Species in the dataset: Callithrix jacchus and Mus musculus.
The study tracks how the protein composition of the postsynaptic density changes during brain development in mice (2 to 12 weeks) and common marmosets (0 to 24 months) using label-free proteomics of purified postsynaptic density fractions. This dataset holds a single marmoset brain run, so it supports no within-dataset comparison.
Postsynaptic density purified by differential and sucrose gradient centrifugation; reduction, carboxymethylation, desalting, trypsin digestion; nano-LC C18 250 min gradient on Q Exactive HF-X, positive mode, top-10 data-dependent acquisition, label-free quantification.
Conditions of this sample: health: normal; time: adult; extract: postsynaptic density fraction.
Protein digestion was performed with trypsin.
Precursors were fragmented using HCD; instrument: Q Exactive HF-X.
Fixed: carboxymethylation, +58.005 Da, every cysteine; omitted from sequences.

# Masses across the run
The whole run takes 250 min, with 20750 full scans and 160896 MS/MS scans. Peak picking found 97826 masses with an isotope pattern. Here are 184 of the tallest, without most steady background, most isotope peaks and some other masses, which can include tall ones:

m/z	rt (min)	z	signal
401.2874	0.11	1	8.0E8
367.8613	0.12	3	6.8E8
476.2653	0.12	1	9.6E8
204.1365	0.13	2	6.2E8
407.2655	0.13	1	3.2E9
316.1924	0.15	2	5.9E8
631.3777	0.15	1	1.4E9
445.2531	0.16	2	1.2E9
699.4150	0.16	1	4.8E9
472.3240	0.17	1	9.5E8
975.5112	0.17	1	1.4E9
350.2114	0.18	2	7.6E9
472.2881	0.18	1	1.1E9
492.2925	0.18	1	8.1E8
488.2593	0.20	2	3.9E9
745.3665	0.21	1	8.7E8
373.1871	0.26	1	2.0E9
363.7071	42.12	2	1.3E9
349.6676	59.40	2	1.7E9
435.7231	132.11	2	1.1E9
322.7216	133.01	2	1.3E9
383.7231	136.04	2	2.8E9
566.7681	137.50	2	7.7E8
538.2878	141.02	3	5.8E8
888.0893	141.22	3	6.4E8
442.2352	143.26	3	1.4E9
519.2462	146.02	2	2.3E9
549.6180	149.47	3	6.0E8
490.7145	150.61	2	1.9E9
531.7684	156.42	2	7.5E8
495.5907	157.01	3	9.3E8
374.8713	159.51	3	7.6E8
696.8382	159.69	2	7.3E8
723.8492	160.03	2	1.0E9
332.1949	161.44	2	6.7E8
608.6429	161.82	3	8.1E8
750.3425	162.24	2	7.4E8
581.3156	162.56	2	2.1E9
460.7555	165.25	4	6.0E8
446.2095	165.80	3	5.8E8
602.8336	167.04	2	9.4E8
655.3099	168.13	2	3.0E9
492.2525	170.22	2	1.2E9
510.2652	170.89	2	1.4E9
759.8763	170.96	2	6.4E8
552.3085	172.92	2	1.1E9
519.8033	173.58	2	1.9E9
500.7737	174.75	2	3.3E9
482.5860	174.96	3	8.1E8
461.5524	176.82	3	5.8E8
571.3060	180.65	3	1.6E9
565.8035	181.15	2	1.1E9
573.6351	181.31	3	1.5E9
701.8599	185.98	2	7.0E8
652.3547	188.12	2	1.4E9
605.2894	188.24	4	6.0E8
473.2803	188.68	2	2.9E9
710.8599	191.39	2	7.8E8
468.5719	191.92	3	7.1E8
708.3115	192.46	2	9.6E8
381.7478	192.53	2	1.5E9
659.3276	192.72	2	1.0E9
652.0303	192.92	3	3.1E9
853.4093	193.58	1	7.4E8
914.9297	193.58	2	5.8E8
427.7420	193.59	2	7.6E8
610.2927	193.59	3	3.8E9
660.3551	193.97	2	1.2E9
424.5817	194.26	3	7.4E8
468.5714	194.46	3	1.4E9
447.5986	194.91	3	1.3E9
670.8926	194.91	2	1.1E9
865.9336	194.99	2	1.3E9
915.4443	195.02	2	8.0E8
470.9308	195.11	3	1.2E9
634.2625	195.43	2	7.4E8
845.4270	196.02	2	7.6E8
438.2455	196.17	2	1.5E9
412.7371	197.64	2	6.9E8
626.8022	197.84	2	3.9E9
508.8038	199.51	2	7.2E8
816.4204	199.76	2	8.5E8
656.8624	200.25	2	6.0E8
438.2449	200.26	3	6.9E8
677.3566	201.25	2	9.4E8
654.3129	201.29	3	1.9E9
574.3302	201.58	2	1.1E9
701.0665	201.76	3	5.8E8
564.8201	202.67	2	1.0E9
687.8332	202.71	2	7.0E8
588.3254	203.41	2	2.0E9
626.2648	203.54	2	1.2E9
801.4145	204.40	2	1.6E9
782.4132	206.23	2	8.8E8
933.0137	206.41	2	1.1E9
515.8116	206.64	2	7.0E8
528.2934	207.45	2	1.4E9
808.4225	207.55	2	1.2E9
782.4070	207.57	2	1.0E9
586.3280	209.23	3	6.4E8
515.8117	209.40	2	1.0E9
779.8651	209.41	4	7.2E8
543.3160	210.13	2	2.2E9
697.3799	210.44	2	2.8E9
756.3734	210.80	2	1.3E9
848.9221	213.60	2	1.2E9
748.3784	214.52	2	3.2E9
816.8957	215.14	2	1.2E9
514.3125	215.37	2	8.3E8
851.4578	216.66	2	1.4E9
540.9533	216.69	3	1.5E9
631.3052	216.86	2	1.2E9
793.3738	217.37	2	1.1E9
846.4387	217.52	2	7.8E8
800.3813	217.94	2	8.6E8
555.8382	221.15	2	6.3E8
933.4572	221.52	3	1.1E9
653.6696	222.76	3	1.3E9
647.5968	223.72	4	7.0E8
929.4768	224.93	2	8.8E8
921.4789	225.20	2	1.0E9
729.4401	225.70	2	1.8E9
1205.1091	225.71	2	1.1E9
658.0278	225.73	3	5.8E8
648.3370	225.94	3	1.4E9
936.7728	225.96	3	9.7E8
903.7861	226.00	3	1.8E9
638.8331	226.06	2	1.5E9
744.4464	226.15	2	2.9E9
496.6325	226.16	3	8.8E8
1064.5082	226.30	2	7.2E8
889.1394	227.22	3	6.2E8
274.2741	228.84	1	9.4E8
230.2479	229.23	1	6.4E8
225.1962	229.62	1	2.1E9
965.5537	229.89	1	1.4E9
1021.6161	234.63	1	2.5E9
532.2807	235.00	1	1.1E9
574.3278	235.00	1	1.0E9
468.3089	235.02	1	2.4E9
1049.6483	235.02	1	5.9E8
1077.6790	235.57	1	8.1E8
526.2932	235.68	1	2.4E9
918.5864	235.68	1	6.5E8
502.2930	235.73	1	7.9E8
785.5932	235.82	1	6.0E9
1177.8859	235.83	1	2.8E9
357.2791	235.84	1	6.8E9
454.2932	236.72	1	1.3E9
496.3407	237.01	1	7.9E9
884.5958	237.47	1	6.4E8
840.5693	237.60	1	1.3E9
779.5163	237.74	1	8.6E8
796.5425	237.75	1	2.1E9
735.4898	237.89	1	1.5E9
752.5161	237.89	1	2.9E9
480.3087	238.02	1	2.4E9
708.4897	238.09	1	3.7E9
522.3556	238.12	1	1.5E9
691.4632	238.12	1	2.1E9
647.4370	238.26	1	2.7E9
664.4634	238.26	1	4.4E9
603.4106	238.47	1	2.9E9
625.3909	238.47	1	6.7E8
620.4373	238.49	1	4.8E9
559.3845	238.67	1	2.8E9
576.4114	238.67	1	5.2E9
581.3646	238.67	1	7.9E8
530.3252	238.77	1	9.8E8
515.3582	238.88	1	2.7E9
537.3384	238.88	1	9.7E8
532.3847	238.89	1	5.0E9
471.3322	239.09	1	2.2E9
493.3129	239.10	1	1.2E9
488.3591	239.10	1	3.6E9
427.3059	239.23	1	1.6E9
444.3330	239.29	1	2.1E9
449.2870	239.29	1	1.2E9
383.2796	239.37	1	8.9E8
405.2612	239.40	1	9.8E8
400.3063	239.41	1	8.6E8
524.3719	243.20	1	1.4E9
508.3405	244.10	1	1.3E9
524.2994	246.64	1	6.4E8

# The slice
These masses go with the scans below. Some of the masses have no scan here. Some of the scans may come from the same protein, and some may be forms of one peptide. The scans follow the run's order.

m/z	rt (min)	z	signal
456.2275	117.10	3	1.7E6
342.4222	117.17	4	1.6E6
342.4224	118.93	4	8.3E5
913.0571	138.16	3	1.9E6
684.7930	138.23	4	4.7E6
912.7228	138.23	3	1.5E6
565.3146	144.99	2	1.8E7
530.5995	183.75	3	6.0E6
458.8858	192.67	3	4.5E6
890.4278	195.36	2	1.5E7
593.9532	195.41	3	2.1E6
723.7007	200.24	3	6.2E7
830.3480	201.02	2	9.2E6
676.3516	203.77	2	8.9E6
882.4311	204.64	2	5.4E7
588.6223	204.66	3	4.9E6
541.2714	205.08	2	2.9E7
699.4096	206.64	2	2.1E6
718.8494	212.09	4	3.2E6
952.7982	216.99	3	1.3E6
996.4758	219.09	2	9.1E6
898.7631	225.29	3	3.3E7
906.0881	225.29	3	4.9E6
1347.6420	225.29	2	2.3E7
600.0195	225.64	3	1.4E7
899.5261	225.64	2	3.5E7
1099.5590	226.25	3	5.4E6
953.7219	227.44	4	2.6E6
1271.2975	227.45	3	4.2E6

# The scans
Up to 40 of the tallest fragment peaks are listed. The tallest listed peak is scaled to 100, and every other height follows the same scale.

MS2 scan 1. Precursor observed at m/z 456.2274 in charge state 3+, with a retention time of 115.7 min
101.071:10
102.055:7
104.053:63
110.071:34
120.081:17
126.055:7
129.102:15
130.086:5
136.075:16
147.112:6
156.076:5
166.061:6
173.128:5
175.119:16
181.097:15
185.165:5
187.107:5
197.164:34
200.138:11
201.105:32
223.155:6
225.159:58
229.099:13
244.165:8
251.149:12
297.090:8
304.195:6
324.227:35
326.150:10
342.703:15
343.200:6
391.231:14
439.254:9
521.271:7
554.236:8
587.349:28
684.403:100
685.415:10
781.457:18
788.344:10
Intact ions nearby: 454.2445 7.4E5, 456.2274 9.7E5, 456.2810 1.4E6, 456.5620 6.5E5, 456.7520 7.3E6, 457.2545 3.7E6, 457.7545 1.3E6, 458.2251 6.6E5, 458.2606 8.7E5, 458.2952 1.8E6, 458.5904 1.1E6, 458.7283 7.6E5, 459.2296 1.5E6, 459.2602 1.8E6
Assigned peaks: 175.119 y1 +R; 554.236 y4 +ACF; 788.344 y6 +PH; 251.149 b2 +LH; 223.155 a2; 101.071 imm. Q; 110.071 imm. H; 120.081 imm. F
Top hit: LHSLQPHACFR
Probability correct: 0.90

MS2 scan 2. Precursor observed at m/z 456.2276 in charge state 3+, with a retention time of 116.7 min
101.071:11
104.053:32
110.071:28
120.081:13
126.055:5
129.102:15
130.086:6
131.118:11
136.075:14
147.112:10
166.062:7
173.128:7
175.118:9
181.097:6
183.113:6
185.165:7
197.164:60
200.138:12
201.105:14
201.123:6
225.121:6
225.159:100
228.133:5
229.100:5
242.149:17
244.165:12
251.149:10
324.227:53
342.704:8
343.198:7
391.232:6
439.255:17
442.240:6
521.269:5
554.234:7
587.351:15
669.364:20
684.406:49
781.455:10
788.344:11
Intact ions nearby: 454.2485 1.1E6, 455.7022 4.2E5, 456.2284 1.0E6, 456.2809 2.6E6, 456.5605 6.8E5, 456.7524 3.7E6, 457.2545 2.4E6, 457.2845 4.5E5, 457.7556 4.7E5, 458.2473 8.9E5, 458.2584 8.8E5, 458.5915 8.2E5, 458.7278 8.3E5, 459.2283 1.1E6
Same precursor as scan 1. Shared peaks include that scan's b2, y1, y4 and y6.
Assigned peaks: 175.118 y1 +R; 554.234 y4 +ACF; 788.344 y6 +PH; 251.149 b2 +LH; 101.071 imm. Q; 110.071 imm. H; 120.081 imm. F
Top hit: LHSLQPHACFR
Probability correct: 0.90

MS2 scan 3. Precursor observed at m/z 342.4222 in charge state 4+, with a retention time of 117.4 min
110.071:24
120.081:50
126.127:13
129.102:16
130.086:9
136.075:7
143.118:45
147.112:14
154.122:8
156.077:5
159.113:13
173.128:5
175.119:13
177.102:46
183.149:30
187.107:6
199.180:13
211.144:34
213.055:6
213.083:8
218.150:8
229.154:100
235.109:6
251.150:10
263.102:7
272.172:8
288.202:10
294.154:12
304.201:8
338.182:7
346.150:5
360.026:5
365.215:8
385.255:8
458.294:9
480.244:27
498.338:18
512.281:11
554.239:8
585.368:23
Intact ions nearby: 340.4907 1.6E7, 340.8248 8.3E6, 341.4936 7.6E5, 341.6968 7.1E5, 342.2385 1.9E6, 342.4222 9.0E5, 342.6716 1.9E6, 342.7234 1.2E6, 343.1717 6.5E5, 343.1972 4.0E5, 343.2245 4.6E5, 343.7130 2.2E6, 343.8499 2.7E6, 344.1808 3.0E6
The same neutral mass as scan 1, at another charge, but 2 min later. The peaks in common include scan 1's b2, y1 and y4.
Assigned peaks: 175.119 y1 +R; 554.239 y4 +ACF; 346.150 y5++ +H; 251.150 b2 +LH; 338.182 b3 +S; 110.071 imm. H; 120.081 imm. F
Top hit: LHSLQPHACFR
Probability correct: 0.99

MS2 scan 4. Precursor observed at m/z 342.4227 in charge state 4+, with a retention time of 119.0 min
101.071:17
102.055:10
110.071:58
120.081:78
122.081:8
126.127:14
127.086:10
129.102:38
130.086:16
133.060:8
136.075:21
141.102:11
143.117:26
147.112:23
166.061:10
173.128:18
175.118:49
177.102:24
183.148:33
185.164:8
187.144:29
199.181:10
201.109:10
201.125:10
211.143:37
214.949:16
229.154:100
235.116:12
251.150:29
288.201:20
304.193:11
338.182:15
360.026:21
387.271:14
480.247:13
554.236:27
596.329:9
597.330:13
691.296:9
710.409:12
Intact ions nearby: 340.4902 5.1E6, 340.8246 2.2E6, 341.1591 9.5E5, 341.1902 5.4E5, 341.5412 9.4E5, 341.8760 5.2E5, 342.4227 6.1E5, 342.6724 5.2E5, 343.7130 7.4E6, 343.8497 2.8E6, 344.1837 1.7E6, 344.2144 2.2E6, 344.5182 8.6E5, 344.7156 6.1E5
The same neutral mass as scan 2, at another charge, but 2 min later. Recurring here: scan 2's b2, y1 and y4.
Assigned peaks: 175.118 y1 +R; 554.236 y4 +ACF; 691.296 y5 +H; 251.150 b2 +LH; 338.182 b3 +S; 101.071 imm. Q; 110.071 imm. H; 120.081 imm. F
Top hit: LHSLQPHACFR
Probability correct: 0.99

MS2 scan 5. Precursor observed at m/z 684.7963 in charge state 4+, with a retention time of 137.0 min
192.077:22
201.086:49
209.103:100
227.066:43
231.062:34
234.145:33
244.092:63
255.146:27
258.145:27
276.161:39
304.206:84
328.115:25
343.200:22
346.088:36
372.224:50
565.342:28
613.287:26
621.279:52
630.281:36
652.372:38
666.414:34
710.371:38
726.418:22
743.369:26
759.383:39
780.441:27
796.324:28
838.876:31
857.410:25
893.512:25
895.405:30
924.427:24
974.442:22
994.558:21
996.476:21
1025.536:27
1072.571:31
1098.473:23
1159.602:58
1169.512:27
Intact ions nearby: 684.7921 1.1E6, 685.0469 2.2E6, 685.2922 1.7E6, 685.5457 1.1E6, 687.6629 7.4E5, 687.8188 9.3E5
Assigned peaks: 759.383 y6; 838.876 y14++; 895.405 y15++ +L; 974.442 y17++ +TG; 244.092 b2 +DQ; 258.145 y2-H2O; 227.066 b2-NH3
Top hit: DQDDDAETGLTDGEEKEEPKEEEK
Probability correct: 0.60
Other contenders: anything else 0.40

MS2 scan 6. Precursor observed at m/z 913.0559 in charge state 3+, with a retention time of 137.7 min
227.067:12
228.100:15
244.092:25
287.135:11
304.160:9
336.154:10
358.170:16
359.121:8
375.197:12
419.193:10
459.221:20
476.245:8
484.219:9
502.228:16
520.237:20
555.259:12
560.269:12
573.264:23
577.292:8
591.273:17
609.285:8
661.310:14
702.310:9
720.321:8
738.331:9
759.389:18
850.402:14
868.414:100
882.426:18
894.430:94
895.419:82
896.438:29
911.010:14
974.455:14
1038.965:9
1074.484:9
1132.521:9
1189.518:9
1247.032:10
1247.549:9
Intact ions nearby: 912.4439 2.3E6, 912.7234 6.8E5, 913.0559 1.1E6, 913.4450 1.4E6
Assigned peaks: 759.389 y6; 895.419 y15++; 974.455 y17++ +TG; 1038.965 y18++ +E; 1074.484 y19++ +A; 1189.518 y21++ +DD; 1247.032 y22++ +D; 244.092 b2 +DQ; 359.121 b3 +D; 227.067 b2-NH3
Top hit: DQDDDAETGLTDGEEKEEPKEEEK at M+1
Probability correct: 0.90

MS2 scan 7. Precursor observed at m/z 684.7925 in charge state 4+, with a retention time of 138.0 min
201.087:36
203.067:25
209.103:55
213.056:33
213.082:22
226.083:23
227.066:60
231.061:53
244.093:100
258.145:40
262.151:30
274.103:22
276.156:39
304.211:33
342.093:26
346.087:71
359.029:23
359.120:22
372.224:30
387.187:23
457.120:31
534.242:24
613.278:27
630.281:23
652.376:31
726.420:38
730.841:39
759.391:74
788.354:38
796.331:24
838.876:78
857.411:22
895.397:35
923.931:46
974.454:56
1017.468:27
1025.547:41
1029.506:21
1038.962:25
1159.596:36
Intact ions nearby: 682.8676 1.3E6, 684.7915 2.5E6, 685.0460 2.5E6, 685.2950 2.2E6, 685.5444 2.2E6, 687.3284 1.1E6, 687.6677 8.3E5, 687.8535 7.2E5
Assigned peaks: 276.156 y2 +EK; 534.242 y4 +EE; 759.391 y6 +PK; 1017.468 y8 +EE; 730.841 y12++; 788.354 y13++ +D; 838.876 y14++ +T; 923.931 y16++ +GL; 974.454 y17++ +T; 1038.962 y18++ +E; 244.093 b2 +DQ; 359.120 b3 +D; 258.145 y2-H2O; 387.187 y3-H2O; 226.083 b2-H2O; 227.066 b2-NH3; 342.093 b3-NH3; 457.120 b4-NH3; 201.087 internal AE; 203.067 internal DD-CO; 231.061 internal DD; 274.103 internal TDG; 346.087 internal DDD
Top hit: DQDDDAETGLTDGEEKEEPKEEEK
Probability correct: 0.99

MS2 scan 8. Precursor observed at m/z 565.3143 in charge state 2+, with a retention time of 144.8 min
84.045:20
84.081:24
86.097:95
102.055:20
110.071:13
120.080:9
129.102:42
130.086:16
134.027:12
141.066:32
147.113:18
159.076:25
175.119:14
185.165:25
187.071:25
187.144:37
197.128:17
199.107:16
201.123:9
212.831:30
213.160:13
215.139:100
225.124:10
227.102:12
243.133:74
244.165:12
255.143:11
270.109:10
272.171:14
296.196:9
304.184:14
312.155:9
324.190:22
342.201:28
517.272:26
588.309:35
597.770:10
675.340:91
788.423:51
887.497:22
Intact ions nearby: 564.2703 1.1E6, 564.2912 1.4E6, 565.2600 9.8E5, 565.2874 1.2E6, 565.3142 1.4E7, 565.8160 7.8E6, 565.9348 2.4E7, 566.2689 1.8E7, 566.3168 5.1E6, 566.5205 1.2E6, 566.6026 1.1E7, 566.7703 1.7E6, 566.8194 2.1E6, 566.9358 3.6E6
Assigned peaks: 175.119 y1 +R; 272.171 y2 +P; 517.272 y5 +GST; 588.309 y6 +A; 675.340 y7 +S; 788.423 y8 +L; 887.497 y9 +V; 243.133 b2 +EI; 342.201 b3 +V; 255.143 y2-NH3; 225.124 b2-H2O; 324.190 b3-H2O; 102.055 a1; 215.139 a2; 141.066 internal SA-H2O; 159.076 internal SA; 185.165 internal IV-CO; 199.107 internal TP; 201.123 internal LS; 213.160 internal IV; 84.045 imm. E-H2O; 86.097 imm. L/I
Top hit: EIVLSAGSTPR
Probability correct: 0.99

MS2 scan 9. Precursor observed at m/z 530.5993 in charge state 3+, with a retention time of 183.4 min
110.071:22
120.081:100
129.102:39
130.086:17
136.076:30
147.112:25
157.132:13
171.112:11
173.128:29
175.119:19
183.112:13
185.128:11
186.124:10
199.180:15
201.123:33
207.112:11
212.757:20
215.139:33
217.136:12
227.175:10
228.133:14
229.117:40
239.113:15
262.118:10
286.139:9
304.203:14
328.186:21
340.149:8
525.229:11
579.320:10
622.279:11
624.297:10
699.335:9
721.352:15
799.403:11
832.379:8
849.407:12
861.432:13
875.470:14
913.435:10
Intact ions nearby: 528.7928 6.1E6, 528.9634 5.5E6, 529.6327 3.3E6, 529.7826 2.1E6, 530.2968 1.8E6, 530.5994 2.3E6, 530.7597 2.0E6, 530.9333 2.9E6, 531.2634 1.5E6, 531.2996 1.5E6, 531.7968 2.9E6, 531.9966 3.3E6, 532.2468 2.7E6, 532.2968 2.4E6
Assigned peaks: 147.112 y1 +K; 622.279 y5; 721.352 y6 +V; 849.407 y7 +Q; 129.102 y1-H2O; 130.086 y1-NH3; 832.379 y7-NH3; 340.149 b3-NH3; 525.229 b5-H2O; 624.297 b6-H2O
Top hit: QDLADVVQVCEGKK
Probability correct: 0.90

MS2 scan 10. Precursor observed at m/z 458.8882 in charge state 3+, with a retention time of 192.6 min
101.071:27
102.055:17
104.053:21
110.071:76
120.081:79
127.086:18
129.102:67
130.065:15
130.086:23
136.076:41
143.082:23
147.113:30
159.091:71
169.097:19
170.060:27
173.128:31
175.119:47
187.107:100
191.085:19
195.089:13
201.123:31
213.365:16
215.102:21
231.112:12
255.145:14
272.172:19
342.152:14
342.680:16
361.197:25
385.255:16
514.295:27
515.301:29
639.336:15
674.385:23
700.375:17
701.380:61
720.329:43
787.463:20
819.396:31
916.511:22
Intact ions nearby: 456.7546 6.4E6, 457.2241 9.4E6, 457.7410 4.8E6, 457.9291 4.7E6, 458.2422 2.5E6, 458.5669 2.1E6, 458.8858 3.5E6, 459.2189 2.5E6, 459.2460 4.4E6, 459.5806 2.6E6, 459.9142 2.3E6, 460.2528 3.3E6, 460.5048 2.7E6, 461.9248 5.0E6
Assigned peaks: 175.119 y1 +R; 361.197 y2 +W; 720.329 y5 +TEE; 819.396 y6 +V; 215.102 b2 +VD; 187.107 a2; 342.152 internal FGH; 102.055 imm. E; 110.071 imm. H; 120.081 imm. F; 159.091 imm. W
Top hit: VDFGHVTEEWR
Probability correct: 0.98

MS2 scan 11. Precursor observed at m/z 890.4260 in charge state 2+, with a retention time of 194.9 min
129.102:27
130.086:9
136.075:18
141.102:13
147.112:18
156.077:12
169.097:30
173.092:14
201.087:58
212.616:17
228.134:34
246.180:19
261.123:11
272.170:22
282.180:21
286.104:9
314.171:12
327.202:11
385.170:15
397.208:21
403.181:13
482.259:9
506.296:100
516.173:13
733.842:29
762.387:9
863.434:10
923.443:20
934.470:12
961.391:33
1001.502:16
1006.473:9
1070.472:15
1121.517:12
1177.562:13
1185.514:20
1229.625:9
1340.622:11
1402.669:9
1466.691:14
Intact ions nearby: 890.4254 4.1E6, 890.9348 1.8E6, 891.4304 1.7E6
Assigned peaks: 147.112 y1 +K; 246.180 y2 +V; 506.296 y4 +PY; 923.443 y9; 1070.472 y10 +M[Oxidation]; 1185.514 y11 +D; 1466.691 y14 +PAL; 733.842 y14++; 201.087 b2 +AE; 314.171 b3 +L; 482.259 b5 +PA; 129.102 y1-H2O; 130.086 y1-NH3; 173.092 a2; 141.102 internal PA-CO; 169.097 internal PA; 261.123 internal PY; 282.180 internal LPA; 397.208 internal PALD; 136.075 imm. Y
Top hit: AELPALDM[Oxidation]GGTSDPYVK
Probability correct: 0.99

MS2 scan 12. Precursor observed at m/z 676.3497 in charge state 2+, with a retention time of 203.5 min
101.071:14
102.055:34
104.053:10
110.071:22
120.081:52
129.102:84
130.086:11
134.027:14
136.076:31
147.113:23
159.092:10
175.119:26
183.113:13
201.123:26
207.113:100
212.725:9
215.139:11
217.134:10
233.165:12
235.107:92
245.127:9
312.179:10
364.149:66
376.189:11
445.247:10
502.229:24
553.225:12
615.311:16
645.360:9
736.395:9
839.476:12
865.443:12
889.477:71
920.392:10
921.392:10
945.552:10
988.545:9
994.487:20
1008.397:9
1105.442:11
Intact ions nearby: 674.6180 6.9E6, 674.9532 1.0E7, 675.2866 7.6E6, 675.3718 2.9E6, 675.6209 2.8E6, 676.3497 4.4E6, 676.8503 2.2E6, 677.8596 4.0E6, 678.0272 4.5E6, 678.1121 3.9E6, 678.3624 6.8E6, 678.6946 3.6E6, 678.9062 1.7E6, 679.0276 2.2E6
Assigned peaks: 147.113 y1 +K; 645.360 y5; 889.477 y7 +PF; 445.247 y7++; 988.545 y8 +V; 235.107 b2 +SF; 364.149 b3 +E; 129.102 y1-H2O; 130.086 y1-NH3; 207.113 a2; 217.134 internal PF-CO; 245.127 internal PF; 376.189 internal FEV; 502.229 internal PFEQ; 615.311 internal PFEQI; 101.071 imm. Q; 102.055 imm. E; 120.081 imm. F
Top hit: SFEVPFEQIQK
Probability correct: 0.99

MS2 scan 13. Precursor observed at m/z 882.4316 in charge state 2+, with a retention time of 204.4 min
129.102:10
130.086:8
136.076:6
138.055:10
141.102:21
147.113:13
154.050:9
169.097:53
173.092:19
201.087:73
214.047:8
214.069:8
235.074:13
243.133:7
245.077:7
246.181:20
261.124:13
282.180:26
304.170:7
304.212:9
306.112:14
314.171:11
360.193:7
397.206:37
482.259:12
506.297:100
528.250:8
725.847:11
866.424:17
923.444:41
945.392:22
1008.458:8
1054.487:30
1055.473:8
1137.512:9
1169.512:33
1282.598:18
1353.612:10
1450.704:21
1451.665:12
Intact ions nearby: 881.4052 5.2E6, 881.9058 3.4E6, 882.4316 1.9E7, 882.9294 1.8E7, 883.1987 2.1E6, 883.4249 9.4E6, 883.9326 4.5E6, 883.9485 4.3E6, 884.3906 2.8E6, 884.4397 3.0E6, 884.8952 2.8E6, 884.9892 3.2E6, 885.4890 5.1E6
Against scan 11, the neutral mass is about 15.99 Da lighter. Shared peaks include scan 11's b2, b3, b5, y1, y2, y4 and y9. Moved by the same mass, divided by the ion's charge: that scan's y10 to 1054.487, y11 to 1169.512, y14++ to 725.847.
Assigned peaks: 147.113 y1 +K; 246.181 y2 +V; 506.297 y4 +PY; 866.424 y8; 923.444 y9 +G; 1054.487 y10 +M; 1169.512 y11 +D; 1282.598 y12 +L; 725.847 y14++ +PA; 201.087 b2 +AE; 314.171 b3 +L; 482.259 b5 +PA; 129.102 y1-H2O; 130.086 y1-NH3; 173.092 a2; 141.102 internal PA-CO; 169.097 internal PA; 243.133 internal EL; 261.124 internal PY; 282.180 internal LPA; 360.193 internal PYV; 397.206 internal PALD; 528.250 internal PALDM; 136.076 imm. Y
Top hit: AELPALDMGGTSDPYVK
Probability correct: 0.99

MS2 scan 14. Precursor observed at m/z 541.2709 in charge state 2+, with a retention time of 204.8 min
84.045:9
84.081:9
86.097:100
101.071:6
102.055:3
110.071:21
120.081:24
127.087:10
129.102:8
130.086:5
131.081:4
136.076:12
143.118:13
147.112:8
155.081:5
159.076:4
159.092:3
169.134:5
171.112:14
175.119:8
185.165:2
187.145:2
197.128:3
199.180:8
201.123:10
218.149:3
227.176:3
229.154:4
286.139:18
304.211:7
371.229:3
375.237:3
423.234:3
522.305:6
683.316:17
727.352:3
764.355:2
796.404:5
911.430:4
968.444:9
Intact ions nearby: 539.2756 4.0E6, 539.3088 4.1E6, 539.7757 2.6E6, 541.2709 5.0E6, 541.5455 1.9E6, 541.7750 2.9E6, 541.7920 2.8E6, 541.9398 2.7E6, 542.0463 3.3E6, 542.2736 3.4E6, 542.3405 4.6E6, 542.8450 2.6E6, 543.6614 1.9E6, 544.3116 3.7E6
Assigned peaks: 175.119 y1 +R; 375.237 y3 +SL; 522.305 y4 +F; 683.316 y5 +C; 796.404 y6 +I; 911.430 y7 +D; 968.444 y8 +G; 171.112 b2 +LG; 286.139 b3 +D; 143.118 a2; 201.123 internal SL; 86.097 imm. L/I; 120.081 imm. F
Top hit: LGDICFSLR
Probability correct: 0.99

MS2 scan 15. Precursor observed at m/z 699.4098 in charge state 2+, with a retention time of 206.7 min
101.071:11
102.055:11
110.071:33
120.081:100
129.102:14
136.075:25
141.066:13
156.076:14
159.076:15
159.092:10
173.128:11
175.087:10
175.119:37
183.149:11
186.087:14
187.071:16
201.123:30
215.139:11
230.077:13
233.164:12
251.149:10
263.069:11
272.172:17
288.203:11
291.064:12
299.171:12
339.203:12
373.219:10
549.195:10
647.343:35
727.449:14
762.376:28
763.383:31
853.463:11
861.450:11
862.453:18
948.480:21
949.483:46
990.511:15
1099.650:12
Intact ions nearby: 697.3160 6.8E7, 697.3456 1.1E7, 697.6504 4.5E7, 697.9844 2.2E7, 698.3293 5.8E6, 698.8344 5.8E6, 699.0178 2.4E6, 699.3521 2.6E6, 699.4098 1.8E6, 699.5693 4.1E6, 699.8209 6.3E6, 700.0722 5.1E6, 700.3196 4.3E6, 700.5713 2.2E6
Assigned peaks: 175.119 y1 +R; 288.203 y2 +L; 727.449 y6; 1099.650 y10; 186.087 b2 +NA; 299.171 b3 +I; 101.071 imm. Q
Top hit: NAISTALPLTQLR
Probability correct: 0.75
Other contenders: anything else 0.25

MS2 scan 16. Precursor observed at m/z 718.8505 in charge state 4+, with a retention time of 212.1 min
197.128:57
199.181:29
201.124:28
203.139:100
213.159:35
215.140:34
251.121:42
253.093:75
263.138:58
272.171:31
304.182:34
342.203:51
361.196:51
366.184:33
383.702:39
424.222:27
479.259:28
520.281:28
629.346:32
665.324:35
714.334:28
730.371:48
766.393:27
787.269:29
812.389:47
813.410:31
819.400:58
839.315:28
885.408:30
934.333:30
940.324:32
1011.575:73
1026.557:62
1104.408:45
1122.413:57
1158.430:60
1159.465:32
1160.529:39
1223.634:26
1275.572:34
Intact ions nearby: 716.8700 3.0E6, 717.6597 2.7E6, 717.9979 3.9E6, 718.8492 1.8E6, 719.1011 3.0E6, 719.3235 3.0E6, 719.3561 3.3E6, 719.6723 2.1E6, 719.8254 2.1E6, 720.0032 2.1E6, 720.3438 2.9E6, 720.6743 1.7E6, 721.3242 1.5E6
Assigned peaks: 361.196 y2 +WR; 819.400 y6; 1160.529 y9 +FGH; 1275.572 y10 +D; 253.093 b2 +HD; 479.259 b4 +II; 665.324 b6 +GE; 812.389 b7 +F; 520.281 b9++ +KV; 714.334 prec-H2O++++; 342.203 internal DII
Top hit: HDIIGEFKVPM[Oxidation]NTVDFGHVTEEWR
Probability correct: 0.90

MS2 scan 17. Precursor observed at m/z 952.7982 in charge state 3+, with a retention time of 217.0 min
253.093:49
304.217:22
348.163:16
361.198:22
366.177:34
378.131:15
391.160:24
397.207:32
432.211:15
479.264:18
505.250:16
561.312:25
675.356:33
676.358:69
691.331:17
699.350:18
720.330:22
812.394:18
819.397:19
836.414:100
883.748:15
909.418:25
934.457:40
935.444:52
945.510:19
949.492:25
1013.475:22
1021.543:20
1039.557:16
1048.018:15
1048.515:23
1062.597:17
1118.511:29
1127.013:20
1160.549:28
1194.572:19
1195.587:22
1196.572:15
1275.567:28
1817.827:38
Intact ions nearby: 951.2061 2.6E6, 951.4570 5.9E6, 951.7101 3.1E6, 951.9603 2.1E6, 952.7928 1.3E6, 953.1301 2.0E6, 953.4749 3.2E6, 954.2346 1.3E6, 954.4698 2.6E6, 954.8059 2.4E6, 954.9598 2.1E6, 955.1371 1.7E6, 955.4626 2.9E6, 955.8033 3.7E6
Relative to scan 16, the neutral mass is about 16.00 Da lighter. Shared peaks include that scan's b2, b4, b7, y2, y6, y9 and y10.
Assigned peaks: 361.198 y2 +WR; 720.330 y5 +TEE; 819.397 y6 +V; 1013.475 y8 +GH; 1160.549 y9 +F; 1275.567 y10 +D; 1817.827 y15; 909.418 y15++; 253.093 b2 +HD; 366.177 b3 +I; 479.264 b4 +I; 812.394 b7 +GEF; 1039.557 b9 +KV; 348.163 b3-H2O; 1021.543 b9-H2O
Top hit: HDIIGEFKVPMNTVDFGHVTEEWR
Probability correct: 0.90

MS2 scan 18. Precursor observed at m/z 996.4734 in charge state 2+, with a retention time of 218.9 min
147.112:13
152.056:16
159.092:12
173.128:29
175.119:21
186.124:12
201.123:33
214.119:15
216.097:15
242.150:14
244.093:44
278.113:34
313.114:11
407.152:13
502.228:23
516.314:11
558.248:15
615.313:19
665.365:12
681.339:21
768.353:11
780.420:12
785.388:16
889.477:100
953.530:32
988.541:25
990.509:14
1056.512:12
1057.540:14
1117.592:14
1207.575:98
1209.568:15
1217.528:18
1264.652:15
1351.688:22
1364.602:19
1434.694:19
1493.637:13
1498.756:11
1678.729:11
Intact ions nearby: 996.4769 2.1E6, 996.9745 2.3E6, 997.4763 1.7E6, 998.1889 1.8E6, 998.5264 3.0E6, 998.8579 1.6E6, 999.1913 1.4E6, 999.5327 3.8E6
Compared with scan 12, the neutral mass is about 640.25 Da heavier. Recurring here: that scan's y1, y7 and y8.
Assigned peaks: 147.112 y1 +K; 516.314 y4 +QIQ; 889.477 y7 +PFE; 988.541 y8 +V; 1117.592 y9 +E; 1264.652 y10 +F; 1351.688 y11 +S; 1498.756 y12 +F; 278.113 b2 +YN; 407.152 b3 +E; 502.228 internal PFEQ; 615.313 internal PFEQI
Top hit: YNESFSFEVPFEQIQK
Probability correct: 0.99

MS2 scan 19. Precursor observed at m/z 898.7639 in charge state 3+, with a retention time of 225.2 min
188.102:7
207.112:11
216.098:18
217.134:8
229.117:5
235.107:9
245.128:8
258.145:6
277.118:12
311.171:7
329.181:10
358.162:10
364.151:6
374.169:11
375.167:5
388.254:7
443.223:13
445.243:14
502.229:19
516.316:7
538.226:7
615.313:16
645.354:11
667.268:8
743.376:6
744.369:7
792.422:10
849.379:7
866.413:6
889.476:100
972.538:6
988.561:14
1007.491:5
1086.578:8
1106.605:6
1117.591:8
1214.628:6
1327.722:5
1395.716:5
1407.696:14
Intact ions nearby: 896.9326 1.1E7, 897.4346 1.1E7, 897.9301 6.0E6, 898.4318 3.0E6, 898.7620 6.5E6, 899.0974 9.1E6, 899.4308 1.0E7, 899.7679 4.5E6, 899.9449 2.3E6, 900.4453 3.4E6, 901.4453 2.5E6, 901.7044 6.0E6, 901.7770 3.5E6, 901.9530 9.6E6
Relative to scan 18, the neutral mass is about 702.34 Da heavier. Recurring here: that scan's y4, y7, y8 and y9.
Assigned peaks: 388.254 y3 +IQK; 516.316 y4 +Q; 645.354 y5 +E; 792.422 y6 +F; 889.476 y7 +P; 445.243 y7++; 988.561 y8 +V; 1117.591 y9 +E; 216.098 b2 +NT; 329.181 b3 +L; 443.223 b4 +N; 866.413 b7 +PYY; 258.145 y2-NH3; 311.171 b3-H2O; 849.379 b7-NH3; 188.102 a2; 207.112 internal SF-CO; 217.134 internal PF-CO; 229.117 internal EV; 235.107 internal SF; 245.128 internal PF; 277.118 internal FE; 364.151 internal ESF; 374.169 internal PFE; 375.167 internal NPY; 502.229 internal PFEQ; 538.226 internal NPYY; 615.313 internal PFEQI; 667.268 internal PYYNE; 743.376 internal PFEQIQ
Top hit: NTLNPYYNESFSFEVPFEQIQK
Probability correct: 0.99

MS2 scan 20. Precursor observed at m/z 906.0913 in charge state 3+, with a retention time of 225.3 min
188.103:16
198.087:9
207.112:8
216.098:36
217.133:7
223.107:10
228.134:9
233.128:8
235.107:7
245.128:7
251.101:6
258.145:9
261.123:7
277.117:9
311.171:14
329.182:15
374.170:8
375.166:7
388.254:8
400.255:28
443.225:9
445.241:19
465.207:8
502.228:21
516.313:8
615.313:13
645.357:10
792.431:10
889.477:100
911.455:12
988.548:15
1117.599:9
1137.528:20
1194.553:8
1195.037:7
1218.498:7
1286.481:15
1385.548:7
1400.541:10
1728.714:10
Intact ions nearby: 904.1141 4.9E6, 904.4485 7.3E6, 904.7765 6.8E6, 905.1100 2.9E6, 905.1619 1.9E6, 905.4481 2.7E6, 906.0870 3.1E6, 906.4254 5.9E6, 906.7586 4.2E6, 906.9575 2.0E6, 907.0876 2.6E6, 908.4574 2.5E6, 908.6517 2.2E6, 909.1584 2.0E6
Against scan 19, the neutral mass is about 21.98 Da heavier. Recurring here: scan 19's y3, y4, y5, y6, y7, y7++, y8 and y9.
Assigned peaks: 388.254 y3 +IQK; 516.313 y4 +Q; 645.357 y5 +E; 792.431 y6 +F; 889.477 y7 +P; 445.241 y7++; 988.548 y8 +V; 1117.599 y9 +E; 1137.528 y18++; 1194.553 y19++ +N; 216.098 b2 +NT; 329.182 b3 +L; 443.225 b4 +N; 1218.498 b10; 1728.714 b14; 258.145 y2-NH3; 198.087 b2-H2O; 311.171 b3-H2O; 188.103 a2; 207.112 internal SF-CO; 217.133 internal PF-CO; 228.134 internal LN; 233.128 internal PY-CO; 235.107 internal SF; 245.128 internal PF; 261.123 internal PY; 277.117 internal FE; 374.170 internal PFE; 375.166 internal NPY; 502.228 internal PFEQ; 615.313 internal PFEQI
Top hit: NTLNPYYNESFSFEVPFEQIQK, carrying a sodium ion in place of a proton (+21.982 Da) at an undetermined site
Probability correct: 0.90

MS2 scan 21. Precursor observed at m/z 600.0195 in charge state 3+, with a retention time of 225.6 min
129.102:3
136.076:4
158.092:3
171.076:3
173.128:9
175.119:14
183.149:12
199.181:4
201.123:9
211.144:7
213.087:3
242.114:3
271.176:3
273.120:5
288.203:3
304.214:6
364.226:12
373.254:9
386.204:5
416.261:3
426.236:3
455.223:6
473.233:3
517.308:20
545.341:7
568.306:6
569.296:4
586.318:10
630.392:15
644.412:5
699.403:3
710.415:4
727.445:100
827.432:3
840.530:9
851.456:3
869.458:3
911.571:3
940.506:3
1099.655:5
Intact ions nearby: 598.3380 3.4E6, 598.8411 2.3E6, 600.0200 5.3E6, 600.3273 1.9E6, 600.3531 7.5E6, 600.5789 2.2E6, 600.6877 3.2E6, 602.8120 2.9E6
Assigned peaks: 175.119 y1 +R; 288.203 y2 +L; 416.261 y3 +Q; 517.308 y4 +T; 630.392 y5 +L; 727.445 y6 +P; 364.226 y6++; 840.530 y7 +L; 911.571 y8 +A; 1099.655 y10 +ST; 201.123 b2 +LS; 586.318 b6; 699.403 b7 +I; 158.092 y1-NH3; 271.176 y2-NH3; 710.415 y6-NH3; 568.306 b6-H2O; 569.296 b6-NH3; 940.506 b10-H2O; 173.128 a2; 183.149 internal LP-CO; 211.144 internal LP; 273.120 internal SNA; 386.204 internal LSNA
Top hit: LSLSNAISTALPLTQLR
Probability correct: 0.99

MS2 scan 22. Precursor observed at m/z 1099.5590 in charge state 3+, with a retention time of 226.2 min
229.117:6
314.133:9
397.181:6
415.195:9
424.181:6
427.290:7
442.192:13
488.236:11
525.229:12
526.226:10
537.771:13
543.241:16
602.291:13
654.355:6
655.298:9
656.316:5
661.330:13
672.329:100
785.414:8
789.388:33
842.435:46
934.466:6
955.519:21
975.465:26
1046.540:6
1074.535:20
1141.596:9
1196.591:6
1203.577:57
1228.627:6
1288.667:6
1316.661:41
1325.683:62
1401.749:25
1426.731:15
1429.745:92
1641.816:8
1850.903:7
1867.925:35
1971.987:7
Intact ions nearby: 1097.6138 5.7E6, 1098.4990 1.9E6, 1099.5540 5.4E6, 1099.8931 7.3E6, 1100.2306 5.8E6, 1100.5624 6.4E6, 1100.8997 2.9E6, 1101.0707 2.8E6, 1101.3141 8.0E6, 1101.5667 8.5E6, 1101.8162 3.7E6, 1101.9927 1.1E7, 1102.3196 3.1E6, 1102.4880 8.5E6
Assigned peaks: 672.329 y6; 785.414 y7 +L; 842.435 y8 +G; 955.519 y9 +L; 1141.596 y10 +W; 1228.627 y11 +S; 1325.683 y12 +P; 1426.731 y13 +T; 1867.925 y17; 934.466 y17++; 415.195 b3 +REE; 661.330 b5 +FV; 789.388 b6 +Q; 975.465 b7 +W; 488.236 b7++; 1074.535 b8 +V; 537.771 b8++; 1203.577 b9 +E; 602.291 b9++; 1316.661 b10 +L; 1429.745 b11 +L; 1641.816 b13 +PD; 1971.987 b16 +TQT; 655.298 y6-NH3; 1850.903 y17-NH3; 397.181 b3-H2O; 1046.540 a8; 1288.667 a10; 1401.749 a11; 229.117 internal VE; 314.133 internal PDT; 442.192 internal PDTQ; 526.226 internal PNNAE; 543.241 internal PDTQT
Top hit: REEFVQWVELLPDTQTPSWLGLPNNAEK
Probability correct: 0.99

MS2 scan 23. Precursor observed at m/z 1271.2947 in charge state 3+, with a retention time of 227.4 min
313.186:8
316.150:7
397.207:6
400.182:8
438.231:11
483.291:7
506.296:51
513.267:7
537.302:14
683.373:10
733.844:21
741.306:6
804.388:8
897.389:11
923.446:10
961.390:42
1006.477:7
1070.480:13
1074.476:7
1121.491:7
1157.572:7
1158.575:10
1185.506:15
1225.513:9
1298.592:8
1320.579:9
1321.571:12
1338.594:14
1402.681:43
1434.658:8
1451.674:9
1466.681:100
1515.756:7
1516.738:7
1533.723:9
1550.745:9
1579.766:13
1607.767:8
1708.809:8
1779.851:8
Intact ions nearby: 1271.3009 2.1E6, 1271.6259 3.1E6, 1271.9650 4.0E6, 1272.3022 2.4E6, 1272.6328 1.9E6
Relative to scan 11, the neutral mass is about 2032.02 Da heavier. The peaks in common include scan 11's y4, y9, y10, y11, y14 and y14++.
Assigned peaks: 506.296 y4; 923.446 y9; 1070.480 y10 +M[Oxidation]; 1185.506 y11 +D; 1298.592 y12 +L; 1466.681 y14 +PA; 733.844 y14++; 1579.766 y15 +L; 1708.809 y16 +E; 1779.851 y17 +A; 316.150 b3 +SLD; 741.306 b6 +YDF; 1225.513 b10; 1338.594 b11 +L; 1451.674 b12 +L; 1550.745 b13 +V; 1607.767 b14 +G; 1006.477 y10-CH4SO; 1402.681 y14-CH4SO; 1515.756 y15-CH4SO; 1320.579 b11-H2O; 1321.571 b11-NH3; 1434.658 b12-NH3; 1533.723 b13-NH3; 313.186 internal IQA; 397.207 internal PALD; 400.182 internal QAAE
Top hit: SLDYDFQNNQLLVGIIQAAELPALDM[Oxidation]GGTSDPYVK
Probability correct: 0.90

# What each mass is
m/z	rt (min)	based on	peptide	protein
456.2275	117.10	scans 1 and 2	LHSLQPHACFR	DYNC1H1
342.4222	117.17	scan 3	LHSLQPHACFR	DYNC1H1
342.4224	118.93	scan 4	LHSLQPHACFR	DYNC1H1
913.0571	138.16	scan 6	DQDDDAETGLTDGEEKEEPKEEEK at M+1	SYT1
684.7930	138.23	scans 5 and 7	DQDDDAETGLTDGEEKEEPKEEEK	SYT1
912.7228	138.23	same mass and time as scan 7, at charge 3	DQDDDAETGLTDGEEKEEPKEEEK	SYT1
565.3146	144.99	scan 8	EIVLSAGSTPR	DYNC1H1
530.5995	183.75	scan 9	QDLADVVQVCEGKK	DYNC1H1
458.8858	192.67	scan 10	VDFGHVTEEWR	SYT1
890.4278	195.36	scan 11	AELPALDM[Oxidation]GGTSDPYVK	SYT1 (or a close relative)
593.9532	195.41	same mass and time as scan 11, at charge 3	AELPALDM[Oxidation]GGTSDPYVK	SYT1 (or a close relative)
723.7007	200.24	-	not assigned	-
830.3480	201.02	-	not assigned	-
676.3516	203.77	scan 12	SFEVPFEQIQK	SYT1
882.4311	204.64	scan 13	AELPALDMGGTSDPYVK	SYT1 (or a close relative)
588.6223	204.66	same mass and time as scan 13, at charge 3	AELPALDMGGTSDPYVK	SYT1 (or a close relative)
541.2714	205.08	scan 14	LGDICFSLR	SYT1 (or a close relative)
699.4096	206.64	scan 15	NAISTALPLTQLR (uncertain)	DYNC1H1, if the peptide is right
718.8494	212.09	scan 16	HDIIGEFKVPM[Oxidation]NTVDFGHVTEEWR	SYT1
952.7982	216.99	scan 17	HDIIGEFKVPMNTVDFGHVTEEWR	SYT1
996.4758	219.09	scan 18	YNESFSFEVPFEQIQK	SYT1
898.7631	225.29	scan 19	NTLNPYYNESFSFEVPFEQIQK	SYT1
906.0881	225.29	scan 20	NTLNPYYNESFSFEVPFEQIQK + a sodium ion in place of a proton (+21.982 Da) (site open)	SYT1
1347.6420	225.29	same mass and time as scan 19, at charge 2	NTLNPYYNESFSFEVPFEQIQK	SYT1
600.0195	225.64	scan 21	LSLSNAISTALPLTQLR	DYNC1H1
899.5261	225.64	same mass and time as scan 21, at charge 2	LSLSNAISTALPLTQLR	DYNC1H1
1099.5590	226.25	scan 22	REEFVQWVELLPDTQTPSWLGLPNNAEK	DYNC1H1
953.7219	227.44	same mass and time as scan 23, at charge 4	SLDYDFQNNQLLVGIIQAAELPALDM[Oxidation]GGTSDPYVK	SYT1
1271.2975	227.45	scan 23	SLDYDFQNNQLLVGIIQAAELPALDM[Oxidation]GGTSDPYVK	SYT1

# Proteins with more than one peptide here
- Scans 1, 2, 3, 4, 8, 9, 21 and 22: 5 peptides of Cytoplasmic dynein 1 heavy chain 1 (DYNC1H1, U3E2G7). These scans cover residues 3913-3923, 4113-4123, 4302-4329, 4429-4442 and 4575-4591 of its 4646 residues. Scan 15 may belong here too.
- Scans 6, 7, 10, 11, 12, 13, 14, 16, 17, 18, 19, 20 and 23: 9 peptides of Synaptotagmin (SYT1, A0A8J8YQP4). These scans cover residues 177-200, 207-241, 296-319, 332-340 and 392-413 of its 480 residues. 2 of the peptides could also come from a close relative. Scan 5 may belong here too.